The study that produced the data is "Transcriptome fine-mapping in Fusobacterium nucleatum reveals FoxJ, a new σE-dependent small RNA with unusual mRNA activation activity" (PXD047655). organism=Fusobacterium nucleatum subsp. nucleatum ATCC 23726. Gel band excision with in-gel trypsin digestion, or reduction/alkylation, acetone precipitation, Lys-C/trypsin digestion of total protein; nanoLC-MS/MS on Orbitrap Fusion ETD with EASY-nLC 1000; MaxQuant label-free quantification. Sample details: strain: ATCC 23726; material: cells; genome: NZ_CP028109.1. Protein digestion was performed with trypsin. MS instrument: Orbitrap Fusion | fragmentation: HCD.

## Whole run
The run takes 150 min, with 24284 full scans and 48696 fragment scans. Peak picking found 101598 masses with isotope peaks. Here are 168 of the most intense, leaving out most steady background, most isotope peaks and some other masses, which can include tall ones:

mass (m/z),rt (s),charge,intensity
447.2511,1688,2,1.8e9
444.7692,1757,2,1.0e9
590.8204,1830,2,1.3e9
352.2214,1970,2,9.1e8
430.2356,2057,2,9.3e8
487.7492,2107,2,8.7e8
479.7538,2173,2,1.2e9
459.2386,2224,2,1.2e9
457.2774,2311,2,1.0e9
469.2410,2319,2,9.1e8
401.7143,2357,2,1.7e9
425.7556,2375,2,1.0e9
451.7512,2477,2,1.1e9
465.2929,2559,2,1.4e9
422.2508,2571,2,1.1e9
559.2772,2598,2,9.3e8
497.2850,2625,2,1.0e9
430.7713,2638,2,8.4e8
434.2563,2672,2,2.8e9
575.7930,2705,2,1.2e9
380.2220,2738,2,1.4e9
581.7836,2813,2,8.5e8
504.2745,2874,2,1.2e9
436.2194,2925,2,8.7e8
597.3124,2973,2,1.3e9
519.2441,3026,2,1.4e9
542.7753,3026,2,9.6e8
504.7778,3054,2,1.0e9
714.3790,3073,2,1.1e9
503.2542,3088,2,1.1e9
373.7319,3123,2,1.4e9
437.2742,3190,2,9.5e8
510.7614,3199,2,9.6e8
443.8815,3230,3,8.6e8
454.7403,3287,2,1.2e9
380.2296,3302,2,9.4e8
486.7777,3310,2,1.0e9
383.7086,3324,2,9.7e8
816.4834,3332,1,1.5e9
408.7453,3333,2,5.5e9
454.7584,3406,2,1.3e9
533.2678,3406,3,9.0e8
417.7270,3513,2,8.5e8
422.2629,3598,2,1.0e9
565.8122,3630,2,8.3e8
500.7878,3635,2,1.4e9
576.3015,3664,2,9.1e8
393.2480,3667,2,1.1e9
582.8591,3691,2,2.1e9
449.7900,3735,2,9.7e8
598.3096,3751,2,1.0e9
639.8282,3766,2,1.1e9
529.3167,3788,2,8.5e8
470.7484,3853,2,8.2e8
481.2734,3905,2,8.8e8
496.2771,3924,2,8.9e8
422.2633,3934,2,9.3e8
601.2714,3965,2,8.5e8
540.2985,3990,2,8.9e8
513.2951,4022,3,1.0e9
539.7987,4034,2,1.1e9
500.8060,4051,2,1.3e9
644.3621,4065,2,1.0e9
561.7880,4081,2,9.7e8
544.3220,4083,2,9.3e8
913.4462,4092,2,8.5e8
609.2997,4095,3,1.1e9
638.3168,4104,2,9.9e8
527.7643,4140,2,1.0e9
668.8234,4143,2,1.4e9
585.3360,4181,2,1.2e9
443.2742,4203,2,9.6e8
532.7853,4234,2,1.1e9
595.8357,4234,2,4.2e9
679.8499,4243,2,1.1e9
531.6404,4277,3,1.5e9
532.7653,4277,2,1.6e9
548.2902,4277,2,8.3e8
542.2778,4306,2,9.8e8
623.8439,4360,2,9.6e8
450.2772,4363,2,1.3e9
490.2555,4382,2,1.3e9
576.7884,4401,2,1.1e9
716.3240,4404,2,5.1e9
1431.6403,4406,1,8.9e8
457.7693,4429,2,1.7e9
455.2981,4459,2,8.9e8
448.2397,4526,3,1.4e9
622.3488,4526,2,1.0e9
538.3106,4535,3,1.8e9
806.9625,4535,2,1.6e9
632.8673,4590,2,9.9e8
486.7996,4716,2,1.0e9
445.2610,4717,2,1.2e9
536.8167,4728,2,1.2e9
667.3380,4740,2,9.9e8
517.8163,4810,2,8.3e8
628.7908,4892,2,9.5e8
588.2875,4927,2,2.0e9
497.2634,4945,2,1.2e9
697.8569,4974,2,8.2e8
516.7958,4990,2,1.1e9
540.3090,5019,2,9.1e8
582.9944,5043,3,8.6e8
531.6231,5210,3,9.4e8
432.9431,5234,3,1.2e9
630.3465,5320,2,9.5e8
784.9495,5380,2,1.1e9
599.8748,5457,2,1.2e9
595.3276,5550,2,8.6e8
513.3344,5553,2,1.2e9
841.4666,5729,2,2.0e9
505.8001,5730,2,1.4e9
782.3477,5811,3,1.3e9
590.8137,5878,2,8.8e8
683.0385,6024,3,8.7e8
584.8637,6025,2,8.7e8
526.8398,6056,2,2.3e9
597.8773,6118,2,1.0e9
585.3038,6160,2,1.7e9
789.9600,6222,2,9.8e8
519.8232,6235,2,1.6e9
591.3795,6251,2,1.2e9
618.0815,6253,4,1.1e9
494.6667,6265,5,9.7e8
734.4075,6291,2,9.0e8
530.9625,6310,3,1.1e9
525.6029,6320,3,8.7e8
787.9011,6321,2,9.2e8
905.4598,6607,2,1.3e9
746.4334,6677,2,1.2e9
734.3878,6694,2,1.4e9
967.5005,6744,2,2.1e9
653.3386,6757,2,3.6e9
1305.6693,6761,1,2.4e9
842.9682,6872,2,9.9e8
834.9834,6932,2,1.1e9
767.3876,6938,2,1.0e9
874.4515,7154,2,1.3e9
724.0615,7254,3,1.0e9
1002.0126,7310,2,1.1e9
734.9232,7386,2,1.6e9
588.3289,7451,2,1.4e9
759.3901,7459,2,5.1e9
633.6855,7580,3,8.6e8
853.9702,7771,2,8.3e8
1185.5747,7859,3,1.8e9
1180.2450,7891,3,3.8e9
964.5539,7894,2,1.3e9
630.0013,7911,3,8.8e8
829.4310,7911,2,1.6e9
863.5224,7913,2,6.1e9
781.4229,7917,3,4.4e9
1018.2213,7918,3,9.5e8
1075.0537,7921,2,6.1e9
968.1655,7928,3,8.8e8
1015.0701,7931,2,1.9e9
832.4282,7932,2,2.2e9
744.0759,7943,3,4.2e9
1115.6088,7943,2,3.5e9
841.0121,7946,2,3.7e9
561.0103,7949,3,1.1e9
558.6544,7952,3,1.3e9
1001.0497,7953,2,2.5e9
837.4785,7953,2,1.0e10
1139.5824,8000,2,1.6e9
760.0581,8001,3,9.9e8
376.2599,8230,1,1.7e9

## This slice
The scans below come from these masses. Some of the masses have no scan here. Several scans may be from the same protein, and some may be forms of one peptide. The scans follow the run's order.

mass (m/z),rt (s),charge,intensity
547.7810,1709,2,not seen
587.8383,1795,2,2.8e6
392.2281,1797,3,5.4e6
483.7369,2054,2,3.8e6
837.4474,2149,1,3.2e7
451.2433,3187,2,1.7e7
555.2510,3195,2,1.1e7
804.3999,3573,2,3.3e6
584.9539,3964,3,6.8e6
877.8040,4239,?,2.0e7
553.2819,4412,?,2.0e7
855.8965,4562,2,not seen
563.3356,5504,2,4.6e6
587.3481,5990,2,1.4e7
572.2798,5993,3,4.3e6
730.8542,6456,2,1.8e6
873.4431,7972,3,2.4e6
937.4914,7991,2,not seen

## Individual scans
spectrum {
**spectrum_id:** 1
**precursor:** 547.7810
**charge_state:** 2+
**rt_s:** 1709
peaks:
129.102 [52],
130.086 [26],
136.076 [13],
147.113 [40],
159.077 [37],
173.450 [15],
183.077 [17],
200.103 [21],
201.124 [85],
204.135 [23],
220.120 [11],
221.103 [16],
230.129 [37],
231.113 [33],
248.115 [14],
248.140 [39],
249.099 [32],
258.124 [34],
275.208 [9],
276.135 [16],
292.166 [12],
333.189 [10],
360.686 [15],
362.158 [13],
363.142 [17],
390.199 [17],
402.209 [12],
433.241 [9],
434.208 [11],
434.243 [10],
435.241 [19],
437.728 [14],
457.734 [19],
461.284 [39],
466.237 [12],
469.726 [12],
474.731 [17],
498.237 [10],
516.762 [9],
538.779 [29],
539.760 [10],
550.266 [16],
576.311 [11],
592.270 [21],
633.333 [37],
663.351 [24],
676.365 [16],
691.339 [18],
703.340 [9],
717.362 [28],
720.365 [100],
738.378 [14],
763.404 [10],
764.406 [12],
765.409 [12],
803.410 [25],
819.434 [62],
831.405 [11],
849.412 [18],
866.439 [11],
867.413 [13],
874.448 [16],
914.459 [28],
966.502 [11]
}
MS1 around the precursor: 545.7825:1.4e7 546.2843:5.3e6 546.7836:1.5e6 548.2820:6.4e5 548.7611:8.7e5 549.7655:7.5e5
Ion assignments:
y1-H2O 129.102
y1-NH3 130.086
y1 147.113
a2 248.140
b2-H2O 258.124
b2 276.135
y7++ 360.686
y4 461.284
b9++ 474.731
p-H2O++ 538.779
y5 576.311
y6 633.333
y7-NH3 703.340
y7 720.365
y8 819.434
y9 966.502
Plausible peptides:
* QFVSGDASRK, confident

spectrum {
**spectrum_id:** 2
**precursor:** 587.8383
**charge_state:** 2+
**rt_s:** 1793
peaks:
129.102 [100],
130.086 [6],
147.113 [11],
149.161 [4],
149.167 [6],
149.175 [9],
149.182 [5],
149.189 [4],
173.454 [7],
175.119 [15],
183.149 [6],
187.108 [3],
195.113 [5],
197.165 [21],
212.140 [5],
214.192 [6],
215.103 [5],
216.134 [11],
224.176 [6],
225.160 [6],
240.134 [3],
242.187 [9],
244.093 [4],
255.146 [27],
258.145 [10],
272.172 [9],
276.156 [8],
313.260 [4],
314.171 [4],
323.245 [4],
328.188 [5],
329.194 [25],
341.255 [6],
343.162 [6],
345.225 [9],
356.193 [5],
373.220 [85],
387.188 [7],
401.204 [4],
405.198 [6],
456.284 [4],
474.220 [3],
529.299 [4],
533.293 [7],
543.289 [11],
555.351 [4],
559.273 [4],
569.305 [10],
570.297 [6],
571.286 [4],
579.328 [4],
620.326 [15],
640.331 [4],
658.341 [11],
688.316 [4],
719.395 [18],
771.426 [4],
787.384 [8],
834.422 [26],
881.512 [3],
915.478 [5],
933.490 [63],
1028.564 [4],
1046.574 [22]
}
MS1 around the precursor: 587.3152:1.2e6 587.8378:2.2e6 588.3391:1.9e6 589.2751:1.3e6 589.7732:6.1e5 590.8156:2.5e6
Ion assignments:
y1-H2O 129.102
y1-NH3 130.086
y1 147.113
a2 214.192
b2-H2O 224.176
b2-NH3 225.160
b2 242.187
y2-H2O 258.145
y2 276.156
a3 313.260
int(VDV) 314.171
b3-H2O 323.245
int(IVD) 328.188
b3 341.255
y3-H2O 387.188
int(VDVS) 401.204
y3 405.198
b4 456.284
int(SKEE) 474.220
y4 533.293
b5 555.351
p-NH3++ 579.328
y5 620.326
y6 719.395
y7 834.422
b8-H2O 881.512
y8-H2O 915.478
y8 933.490
b9 1028.564
y9 1046.574
Plausible peptides:
* KIVDVSKEEK, confident

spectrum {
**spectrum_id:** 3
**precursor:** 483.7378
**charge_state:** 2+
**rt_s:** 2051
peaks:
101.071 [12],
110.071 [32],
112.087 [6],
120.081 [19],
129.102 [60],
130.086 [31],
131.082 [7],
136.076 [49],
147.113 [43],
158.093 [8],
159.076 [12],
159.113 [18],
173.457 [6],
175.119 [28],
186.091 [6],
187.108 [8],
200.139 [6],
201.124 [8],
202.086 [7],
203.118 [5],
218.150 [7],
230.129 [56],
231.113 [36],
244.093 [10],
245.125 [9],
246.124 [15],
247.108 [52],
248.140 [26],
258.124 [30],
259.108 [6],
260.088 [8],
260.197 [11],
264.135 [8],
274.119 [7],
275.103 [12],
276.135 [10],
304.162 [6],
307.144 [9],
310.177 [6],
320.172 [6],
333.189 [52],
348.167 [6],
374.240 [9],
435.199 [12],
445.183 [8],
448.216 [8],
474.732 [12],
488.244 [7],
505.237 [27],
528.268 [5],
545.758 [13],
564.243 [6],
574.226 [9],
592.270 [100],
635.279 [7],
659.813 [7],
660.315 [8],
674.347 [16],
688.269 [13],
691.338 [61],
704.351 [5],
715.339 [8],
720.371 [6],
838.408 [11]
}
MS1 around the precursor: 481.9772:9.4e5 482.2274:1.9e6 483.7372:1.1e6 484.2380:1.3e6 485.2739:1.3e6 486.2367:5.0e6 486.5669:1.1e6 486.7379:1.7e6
Compared with scan 1, the neutral mass is about 128.09 Da lighter. The peaks in common include that scan's b2. Shifted by that mass: that scan's y4 to 333.189 (y3 here), y5 to 448.216 (y4 here), y6 to 505.237 (y5 here), y7 to 592.270 (y6 here), y8 to 691.338 (y7 here).
Ion assignments:
a1 101.071
immonium R-NH3 112.087
immonium F 120.081
y1-NH3 158.093
y1 175.119
int(GDA) 244.093
y2-NH3 245.125
a2 248.140
b2-H2O 258.124
b2-NH3 259.108
int(SGD) 260.088
b2 276.135
y3 333.189
y4 448.216
p-H2O++ 474.732
y5 505.237
y6 592.270
y7 691.338
y8 838.408
Plausible peptides:
* QFVSGDASR, confident

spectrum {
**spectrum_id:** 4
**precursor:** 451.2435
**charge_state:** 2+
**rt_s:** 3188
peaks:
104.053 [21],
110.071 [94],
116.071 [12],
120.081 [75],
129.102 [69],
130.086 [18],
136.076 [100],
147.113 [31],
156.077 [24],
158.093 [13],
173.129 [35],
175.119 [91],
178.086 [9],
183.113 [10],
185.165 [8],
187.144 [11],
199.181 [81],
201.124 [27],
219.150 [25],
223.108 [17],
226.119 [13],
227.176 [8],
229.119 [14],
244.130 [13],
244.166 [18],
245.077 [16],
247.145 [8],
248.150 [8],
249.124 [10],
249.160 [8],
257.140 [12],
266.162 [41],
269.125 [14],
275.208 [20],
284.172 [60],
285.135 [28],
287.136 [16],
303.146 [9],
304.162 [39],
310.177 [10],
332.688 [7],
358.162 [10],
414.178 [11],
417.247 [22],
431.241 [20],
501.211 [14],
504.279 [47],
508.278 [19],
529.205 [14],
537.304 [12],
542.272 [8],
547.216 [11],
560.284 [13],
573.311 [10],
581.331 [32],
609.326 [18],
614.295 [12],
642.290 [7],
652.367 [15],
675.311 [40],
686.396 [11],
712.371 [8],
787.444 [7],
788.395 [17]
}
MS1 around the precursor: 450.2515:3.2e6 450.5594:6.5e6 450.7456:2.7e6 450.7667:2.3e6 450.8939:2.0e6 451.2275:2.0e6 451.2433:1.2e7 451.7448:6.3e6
Ion assignments:
immonium H 110.071
immonium F 120.081
y1-H2O 129.102
y1-NH3 130.086
y1 147.113
a2 199.181
b2 227.176
y2-H2O 266.162
y2 284.172
int(LDE) 358.162
int(EFH) 414.178
y3 431.241
int(DEFH) 529.205
y4-H2O 542.272
y4 560.284
y5 675.311
y6 788.395
Plausible peptides:
* LLDEFHK, fairly confident

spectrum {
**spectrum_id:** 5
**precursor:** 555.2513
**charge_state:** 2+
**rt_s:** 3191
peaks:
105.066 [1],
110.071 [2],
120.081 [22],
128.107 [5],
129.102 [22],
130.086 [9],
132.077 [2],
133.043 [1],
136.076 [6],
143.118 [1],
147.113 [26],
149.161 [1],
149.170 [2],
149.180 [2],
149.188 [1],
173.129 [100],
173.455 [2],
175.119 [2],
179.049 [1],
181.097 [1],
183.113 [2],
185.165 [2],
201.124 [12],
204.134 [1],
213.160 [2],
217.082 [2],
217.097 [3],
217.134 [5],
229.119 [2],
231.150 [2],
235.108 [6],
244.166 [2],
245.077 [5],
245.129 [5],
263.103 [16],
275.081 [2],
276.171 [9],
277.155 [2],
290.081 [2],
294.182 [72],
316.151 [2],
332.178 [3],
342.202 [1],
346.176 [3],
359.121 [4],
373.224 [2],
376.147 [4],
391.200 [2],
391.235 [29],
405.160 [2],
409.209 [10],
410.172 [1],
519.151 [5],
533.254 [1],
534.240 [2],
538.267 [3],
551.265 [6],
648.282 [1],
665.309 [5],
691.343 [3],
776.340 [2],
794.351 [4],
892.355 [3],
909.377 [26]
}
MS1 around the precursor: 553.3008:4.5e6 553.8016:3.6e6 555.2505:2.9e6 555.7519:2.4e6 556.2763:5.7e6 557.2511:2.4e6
Ion assignments:
immonium F 120.081
y1-H2O 129.102
y1-NH3 130.086
immonium C(cam) 133.043
y1 147.113
a2 173.129
b2-H2O 183.113
b2 201.124
int(DE-CO) 217.082
int(PF-CO) 217.134
int(ID) 229.119
int(DE) 245.077
int(PF) 245.129
int(NC(+57.02)) 275.081
y2-H2O 276.171
y2-NH3 277.155
y2 294.182
b3 316.151
int(DEN) 359.121
y3-H2O 373.224
y3 391.235
int(C(+57.02)PF) 405.160
int(DENC(+57.02)) 519.151
y4-H2O 533.254
y4-NH3 534.240
y4 551.265
y5-NH3 648.282
y5 665.309
y6-H2O 776.340
y6 794.351
y7-NH3 892.355
y7 909.377
Plausible peptides:
* SIDENC(+57.02)PFK, confident

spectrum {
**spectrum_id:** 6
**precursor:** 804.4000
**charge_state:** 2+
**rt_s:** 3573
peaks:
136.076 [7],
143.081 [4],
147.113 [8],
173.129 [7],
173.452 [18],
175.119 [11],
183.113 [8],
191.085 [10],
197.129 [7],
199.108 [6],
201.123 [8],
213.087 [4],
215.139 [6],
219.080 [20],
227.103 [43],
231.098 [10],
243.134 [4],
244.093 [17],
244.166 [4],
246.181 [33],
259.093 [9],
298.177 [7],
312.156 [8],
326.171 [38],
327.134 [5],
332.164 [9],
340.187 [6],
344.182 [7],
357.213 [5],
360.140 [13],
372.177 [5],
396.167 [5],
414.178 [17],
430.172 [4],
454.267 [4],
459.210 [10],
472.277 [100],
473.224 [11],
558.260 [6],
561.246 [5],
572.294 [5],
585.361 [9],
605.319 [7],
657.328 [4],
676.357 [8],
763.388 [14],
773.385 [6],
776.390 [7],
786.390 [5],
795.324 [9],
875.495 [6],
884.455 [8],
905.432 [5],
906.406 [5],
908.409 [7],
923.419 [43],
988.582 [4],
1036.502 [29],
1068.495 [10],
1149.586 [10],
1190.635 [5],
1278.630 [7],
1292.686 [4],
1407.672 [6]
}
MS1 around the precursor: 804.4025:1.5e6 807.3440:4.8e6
Ion assignments:
y1 147.113
a2 173.129
b2-H2O 183.113
b2 201.123
b3-H2O 312.156
int(TEE) 360.140
int(EEL) 372.177
b4 459.210
int(TEEL) 473.224
b5 572.294
y5 605.319
y6 676.357
y7 763.388
y8 923.419
y9 1036.502
y10 1149.586
y11 1278.630
y12 1407.672
Plausible peptides:
* VTEELIC(+57.02)SAGMNRK, confident

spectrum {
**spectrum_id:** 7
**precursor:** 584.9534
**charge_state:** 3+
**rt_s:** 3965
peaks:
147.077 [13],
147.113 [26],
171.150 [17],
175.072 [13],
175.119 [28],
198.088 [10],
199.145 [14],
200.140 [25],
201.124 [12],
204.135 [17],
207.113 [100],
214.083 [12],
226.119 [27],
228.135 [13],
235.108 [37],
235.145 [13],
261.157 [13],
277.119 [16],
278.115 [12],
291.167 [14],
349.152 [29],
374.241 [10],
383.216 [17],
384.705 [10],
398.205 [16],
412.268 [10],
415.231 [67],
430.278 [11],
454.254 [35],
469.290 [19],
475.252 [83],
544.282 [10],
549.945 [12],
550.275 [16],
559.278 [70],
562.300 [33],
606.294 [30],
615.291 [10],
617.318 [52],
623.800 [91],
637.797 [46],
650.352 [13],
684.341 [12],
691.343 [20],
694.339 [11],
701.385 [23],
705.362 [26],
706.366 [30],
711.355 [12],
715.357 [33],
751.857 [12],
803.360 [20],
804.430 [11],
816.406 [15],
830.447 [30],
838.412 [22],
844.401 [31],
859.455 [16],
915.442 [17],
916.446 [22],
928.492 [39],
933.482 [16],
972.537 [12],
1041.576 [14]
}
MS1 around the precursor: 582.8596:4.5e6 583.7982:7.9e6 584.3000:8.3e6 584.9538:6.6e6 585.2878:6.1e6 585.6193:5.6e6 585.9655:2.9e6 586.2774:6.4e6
Ion assignments: no ion series assigned
Plausible peptides: no confident match
A peptide near this m/z would explain some peaks: AYNIVMPSSGK/2 at m/z 583.80, with y1 147.113, y2 204.135, b2 235.108, y3 291.167, b3 349.152, y5 475.252, y6 606.294, y7 705.362

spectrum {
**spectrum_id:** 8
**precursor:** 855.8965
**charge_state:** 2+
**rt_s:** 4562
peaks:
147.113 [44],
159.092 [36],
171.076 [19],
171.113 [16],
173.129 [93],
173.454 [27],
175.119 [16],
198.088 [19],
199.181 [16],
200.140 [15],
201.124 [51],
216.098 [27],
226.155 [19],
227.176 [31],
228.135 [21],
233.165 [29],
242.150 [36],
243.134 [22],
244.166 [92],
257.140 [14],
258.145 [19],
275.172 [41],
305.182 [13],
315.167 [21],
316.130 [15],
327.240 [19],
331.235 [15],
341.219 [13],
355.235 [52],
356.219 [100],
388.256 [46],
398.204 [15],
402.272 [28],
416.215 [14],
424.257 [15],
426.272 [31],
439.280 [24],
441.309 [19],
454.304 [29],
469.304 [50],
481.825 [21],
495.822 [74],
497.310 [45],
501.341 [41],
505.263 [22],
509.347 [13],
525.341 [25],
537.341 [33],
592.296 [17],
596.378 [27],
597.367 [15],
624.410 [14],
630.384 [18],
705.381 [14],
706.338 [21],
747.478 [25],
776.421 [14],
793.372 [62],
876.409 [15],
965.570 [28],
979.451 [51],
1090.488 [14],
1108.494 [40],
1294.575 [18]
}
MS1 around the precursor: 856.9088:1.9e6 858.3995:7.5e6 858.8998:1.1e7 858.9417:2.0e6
Ion assignments:
y1 147.113
immonium W 159.092
a2 173.129
b2 201.124
y2-H2O 258.145
b3 315.167
b4-H2O 398.204
b4 416.215
y4 505.263
y5 592.296
y6 706.338
y7 793.372
y8 979.451
y9-H2O 1090.488
y9 1108.494
y10 1294.575
Plausible peptides:
* SINTWEWSNSTQEK isolated at M+1, confident

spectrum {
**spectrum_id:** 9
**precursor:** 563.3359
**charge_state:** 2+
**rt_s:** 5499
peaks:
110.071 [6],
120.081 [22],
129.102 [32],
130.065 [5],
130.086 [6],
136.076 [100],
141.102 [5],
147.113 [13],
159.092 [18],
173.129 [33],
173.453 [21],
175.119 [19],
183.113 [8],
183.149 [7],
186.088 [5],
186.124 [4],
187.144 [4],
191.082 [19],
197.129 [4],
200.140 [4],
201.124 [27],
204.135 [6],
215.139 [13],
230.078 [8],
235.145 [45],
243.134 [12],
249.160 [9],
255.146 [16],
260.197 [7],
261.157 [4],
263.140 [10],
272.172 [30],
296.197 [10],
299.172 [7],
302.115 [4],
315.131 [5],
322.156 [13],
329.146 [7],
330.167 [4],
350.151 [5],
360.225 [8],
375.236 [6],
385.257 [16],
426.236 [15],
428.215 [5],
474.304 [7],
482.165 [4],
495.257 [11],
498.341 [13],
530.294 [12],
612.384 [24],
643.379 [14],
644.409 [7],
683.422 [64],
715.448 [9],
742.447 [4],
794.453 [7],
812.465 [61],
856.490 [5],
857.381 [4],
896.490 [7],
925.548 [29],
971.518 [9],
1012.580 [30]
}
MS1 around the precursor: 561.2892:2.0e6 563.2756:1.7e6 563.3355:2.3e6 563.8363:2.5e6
Ion assignments:
a2 173.129
y1 175.119
b2-H2O 183.113
int(AN) 186.088
b2 201.124
int(LE-CO) 215.139
int(LE) 243.134
y2-NH3 255.146
y2 272.172
b3-H2O 296.197
int(ANL) 299.172
int(EAN) 315.131
int(SLE) 330.167
y3 385.257
int(LEAN) 428.215
y4 498.341
y5 612.384
y6 683.422
y7-H2O 794.453
y7 812.465
y8 925.548
y9 1012.580
Plausible peptides:
* LSLEANLLPR, confident

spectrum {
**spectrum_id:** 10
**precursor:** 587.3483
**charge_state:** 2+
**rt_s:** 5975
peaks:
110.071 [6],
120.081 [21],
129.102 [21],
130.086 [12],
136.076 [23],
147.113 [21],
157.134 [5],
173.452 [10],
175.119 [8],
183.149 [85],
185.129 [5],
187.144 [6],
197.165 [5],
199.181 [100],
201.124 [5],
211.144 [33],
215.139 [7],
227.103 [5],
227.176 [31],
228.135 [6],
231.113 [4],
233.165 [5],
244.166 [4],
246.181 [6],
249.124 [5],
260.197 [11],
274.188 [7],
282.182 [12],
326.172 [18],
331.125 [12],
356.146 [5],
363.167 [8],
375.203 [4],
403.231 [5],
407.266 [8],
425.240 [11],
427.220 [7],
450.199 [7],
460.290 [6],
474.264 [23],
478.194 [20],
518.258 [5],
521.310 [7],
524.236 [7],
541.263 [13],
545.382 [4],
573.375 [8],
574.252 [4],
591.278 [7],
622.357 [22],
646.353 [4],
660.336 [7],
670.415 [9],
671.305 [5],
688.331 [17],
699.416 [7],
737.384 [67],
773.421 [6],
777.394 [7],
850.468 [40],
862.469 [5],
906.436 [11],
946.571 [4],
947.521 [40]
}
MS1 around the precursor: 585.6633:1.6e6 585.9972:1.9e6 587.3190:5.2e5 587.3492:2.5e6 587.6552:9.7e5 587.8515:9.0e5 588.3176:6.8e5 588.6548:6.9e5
Ion assignments:
immonium F 120.081
y1-H2O 129.102
y1-NH3 130.086
y1 147.113
int(IP-CO) 183.149
a2 199.181
int(IP) 211.144
b2 227.176
y2 260.197
int(PID) 326.172
int(DTN) 331.125
int(TNF) 363.167
int(NFL) 375.203
y3 407.266
int(PIDT) 427.220
y8++ 474.264
int(DTNF) 478.194
y4 521.310
int(PIDTN) 541.263
y5 622.357
int(PIDTNF) 688.331
y6 737.384
y7 850.468
y8 947.521
Plausible peptides:
* IIPIDTNFLK, confident

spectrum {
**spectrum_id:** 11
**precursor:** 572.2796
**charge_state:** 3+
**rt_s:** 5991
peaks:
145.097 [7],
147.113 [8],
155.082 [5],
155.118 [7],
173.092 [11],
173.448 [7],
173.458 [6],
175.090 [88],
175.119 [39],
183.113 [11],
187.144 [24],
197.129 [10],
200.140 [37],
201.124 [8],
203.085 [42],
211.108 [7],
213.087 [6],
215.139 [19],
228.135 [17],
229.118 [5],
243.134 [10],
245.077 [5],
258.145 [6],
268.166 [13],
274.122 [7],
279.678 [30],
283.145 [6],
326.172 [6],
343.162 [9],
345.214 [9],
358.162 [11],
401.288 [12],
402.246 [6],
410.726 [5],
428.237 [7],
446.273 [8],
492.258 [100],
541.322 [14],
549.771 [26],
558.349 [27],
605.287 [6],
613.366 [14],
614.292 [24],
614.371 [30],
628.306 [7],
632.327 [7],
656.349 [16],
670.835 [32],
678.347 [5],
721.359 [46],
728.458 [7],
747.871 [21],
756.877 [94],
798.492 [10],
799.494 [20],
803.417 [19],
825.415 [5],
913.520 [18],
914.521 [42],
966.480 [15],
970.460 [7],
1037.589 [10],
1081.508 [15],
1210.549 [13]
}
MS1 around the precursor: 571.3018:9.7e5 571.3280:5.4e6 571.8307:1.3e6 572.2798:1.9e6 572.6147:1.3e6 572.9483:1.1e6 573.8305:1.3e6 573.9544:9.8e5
Ion assignments:
int(AT-CO) 145.097
int(AT-H2O) 155.082
int(AT) 173.092
a2 175.090
y1 175.119
int(TL-CO) 187.144
int(TL-H2O) 197.129
int(LN-CO) 200.140
int(DL-CO) 201.124
b2 203.085
int(TL) 215.139
int(LN) 228.135
int(DL) 229.118
int(LE) 243.134
int(ED) 245.077
b3 274.122
y4++ 279.678
int(DLN) 343.162
int(LED) 358.162
y6++ 410.726
y3-NH3 428.237
y7++ 492.258
y4-NH3 541.322
y8++ 549.771
y4 558.349
y9-H2O++ 605.287
y9++ 614.292
y5-NH3 656.349
y10++ 670.835
y11++ 721.359
y12-H2O++ 747.871
y12++ 756.877
y6-NH3 803.417
y7-NH3 966.480
y8-NH3 1081.508
y9-NH3 1210.549
Plausible peptides:
* AMATLEDYFDLNRR, confident

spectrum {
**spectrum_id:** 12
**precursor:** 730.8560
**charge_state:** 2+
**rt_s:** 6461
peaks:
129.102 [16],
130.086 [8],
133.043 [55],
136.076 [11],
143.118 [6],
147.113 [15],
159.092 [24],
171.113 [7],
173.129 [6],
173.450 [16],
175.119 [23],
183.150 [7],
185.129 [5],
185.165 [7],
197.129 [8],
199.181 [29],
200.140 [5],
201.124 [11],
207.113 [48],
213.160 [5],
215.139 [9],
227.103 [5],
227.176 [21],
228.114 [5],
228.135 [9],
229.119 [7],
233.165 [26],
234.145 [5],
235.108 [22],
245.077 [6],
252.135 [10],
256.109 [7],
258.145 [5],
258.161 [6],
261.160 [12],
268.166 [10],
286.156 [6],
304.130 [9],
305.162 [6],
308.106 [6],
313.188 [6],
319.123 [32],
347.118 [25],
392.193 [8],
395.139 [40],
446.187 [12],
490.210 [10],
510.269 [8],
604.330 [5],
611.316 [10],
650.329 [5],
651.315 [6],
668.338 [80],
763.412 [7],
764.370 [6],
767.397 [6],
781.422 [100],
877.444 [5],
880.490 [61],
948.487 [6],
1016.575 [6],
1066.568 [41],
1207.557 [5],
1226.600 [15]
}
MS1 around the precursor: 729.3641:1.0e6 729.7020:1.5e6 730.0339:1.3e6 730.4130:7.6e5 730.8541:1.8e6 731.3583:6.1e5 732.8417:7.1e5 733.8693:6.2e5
Ion assignments:
immonium C(cam) 133.043
int(IG-CO) 143.118
immonium W 159.092
int(IG) 171.113
y1 175.119
int(VI-CO) 185.165
a2 207.113
int(VI) 213.160
b2 235.108
int(WV-CO) 258.161
int(WV) 286.156
y2-NH3 305.162
int(FC(+57.02)) 308.106
int(C(+57.02)W-CO) 319.123
int(C(+57.02)W) 347.118
y3-NH3 392.193
b3 395.139
int(C(+57.02)WV) 446.187
y4 510.269
y5 611.316
y6-H2O 650.329
y6-NH3 651.315
y6 668.338
y7-H2O 763.412
y7 781.422
y8 880.490
y9 1066.568
y10 1226.600
Plausible peptides:
* SFC(+57.02)WVIGTTSFR, confident

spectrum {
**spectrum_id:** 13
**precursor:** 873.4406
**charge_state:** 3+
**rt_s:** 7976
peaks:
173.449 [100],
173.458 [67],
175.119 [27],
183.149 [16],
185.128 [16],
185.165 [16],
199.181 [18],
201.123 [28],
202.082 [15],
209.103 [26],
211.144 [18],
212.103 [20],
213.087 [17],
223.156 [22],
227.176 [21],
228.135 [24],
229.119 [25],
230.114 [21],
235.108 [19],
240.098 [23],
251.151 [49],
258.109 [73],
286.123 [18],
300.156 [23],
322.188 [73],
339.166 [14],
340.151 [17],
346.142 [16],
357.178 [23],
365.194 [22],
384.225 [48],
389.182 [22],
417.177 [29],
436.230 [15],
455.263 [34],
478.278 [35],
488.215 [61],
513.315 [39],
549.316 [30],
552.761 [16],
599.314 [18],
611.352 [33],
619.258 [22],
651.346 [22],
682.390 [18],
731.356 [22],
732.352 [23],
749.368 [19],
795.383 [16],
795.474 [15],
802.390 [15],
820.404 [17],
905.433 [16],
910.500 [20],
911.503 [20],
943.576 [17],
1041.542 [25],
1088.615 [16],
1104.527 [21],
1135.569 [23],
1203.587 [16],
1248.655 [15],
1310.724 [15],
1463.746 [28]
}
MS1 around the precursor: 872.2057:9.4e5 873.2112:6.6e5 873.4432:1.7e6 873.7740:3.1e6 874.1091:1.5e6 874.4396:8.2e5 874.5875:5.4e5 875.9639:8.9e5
Ion assignments:
y1 175.119
b2 202.082
y2 322.188
y5 651.346
y9 1135.569
y10 1248.655
Plausible peptides:
* NSN(+0.98)DYSLFITTLLEQNIITDFR, doubtful
* NSNDYSLFITTLLEQNIITDFR isolated at M+1, doubtful
Deamidation and a 13C precursor both add about 1 Da.

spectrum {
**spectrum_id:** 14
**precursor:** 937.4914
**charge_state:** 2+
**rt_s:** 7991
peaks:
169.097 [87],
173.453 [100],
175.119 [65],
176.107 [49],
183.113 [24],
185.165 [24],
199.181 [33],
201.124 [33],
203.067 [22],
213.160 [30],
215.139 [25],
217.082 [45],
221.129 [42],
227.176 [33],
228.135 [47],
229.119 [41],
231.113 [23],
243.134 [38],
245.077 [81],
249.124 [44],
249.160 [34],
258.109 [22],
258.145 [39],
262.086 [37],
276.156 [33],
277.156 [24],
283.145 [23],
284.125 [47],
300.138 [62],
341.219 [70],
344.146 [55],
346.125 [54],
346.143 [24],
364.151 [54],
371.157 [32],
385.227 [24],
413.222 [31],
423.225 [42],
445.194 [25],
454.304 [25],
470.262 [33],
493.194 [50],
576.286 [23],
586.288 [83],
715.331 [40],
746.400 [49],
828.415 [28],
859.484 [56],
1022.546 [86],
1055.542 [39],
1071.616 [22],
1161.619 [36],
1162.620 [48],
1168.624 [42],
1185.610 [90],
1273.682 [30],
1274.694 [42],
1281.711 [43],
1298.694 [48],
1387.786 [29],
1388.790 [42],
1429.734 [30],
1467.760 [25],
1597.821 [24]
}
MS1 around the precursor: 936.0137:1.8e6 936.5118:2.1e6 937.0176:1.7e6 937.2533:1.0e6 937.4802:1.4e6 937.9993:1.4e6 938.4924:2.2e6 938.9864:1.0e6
Ion assignments:
a2 221.129
b2-H2O 231.113
b2 249.124
y2-H2O 258.145
y2 276.156
int(LLN) 341.219
int(DEV) 344.146
int(TDE) 346.125
b3-H2O 346.143
b3 364.151
y3 423.225
int(TDEV) 445.194
int(LLNL) 454.304
int(NLLE) 470.262
b4 493.194
y4 586.288
y5 715.331
y6 828.415
y8 1055.542
y9 1168.624
y10 1281.711
b13 1597.821
Plausible peptides:
* FTDEVLLNLLEYFEK isolated at M+1, confident

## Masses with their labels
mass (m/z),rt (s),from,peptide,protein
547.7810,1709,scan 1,QFVSGDASRK,AlwI restriction endonuclease (D5REZ4)
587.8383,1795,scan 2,KIVDVSKEEK,Uncharacterized protein (D5REM6)
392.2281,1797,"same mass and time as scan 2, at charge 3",KIVDVSKEEK,Uncharacterized protein (D5REM6)
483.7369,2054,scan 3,QFVSGDASR,AlwI restriction endonuclease (D5REZ4)
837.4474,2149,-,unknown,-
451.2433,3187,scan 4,LLDEFHK,AlwI restriction endonuclease (D5REZ4)
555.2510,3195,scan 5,SIDENC(+57.02)PFK,AlwI restriction endonuclease (D5REZ4)
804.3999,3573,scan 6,VTEELIC(+57.02)SAGMNRK,AlwI restriction endonuclease (D5REZ4)
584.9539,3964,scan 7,unknown,-
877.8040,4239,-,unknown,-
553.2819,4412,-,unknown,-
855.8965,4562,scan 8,SINTWEWSNSTQEK isolated at M+1,AlwI restriction endonuclease (D5REZ4)
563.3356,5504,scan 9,LSLEANLLPR,AlwI restriction endonuclease (D5REZ4)
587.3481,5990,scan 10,IIPIDTNFLK,AlwI restriction endonuclease (D5REZ4)
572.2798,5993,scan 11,AMATLEDYFDLNRR,AlwI restriction endonuclease (D5REZ4)
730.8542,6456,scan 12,SFC(+57.02)WVIGTTSFR,AlwI restriction endonuclease (D5REZ4)
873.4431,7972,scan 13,NSN(+0.98)DYSLFITTLLEQNIITDFR (only a guess),"AlwI restriction endonuclease (D5REZ4), if the peptide is right"
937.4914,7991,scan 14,FTDEVLLNLLEYFEK isolated at M+1,AlwI restriction endonuclease (D5REZ4)

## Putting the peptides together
- Scans 1, 3, 4, 5, 6, 8, 9, 10, 11, 12 and 14: 11 peptides of AlwI restriction endonuclease (HMPREF0397_1779, D5REZ4). These scans cover residues 8-19, 33-53, 62-71, 218-231, 296-304, 325-338, 439-453, 497-506 and 604-613 of its 657 residues. Scan 13 may belong here too.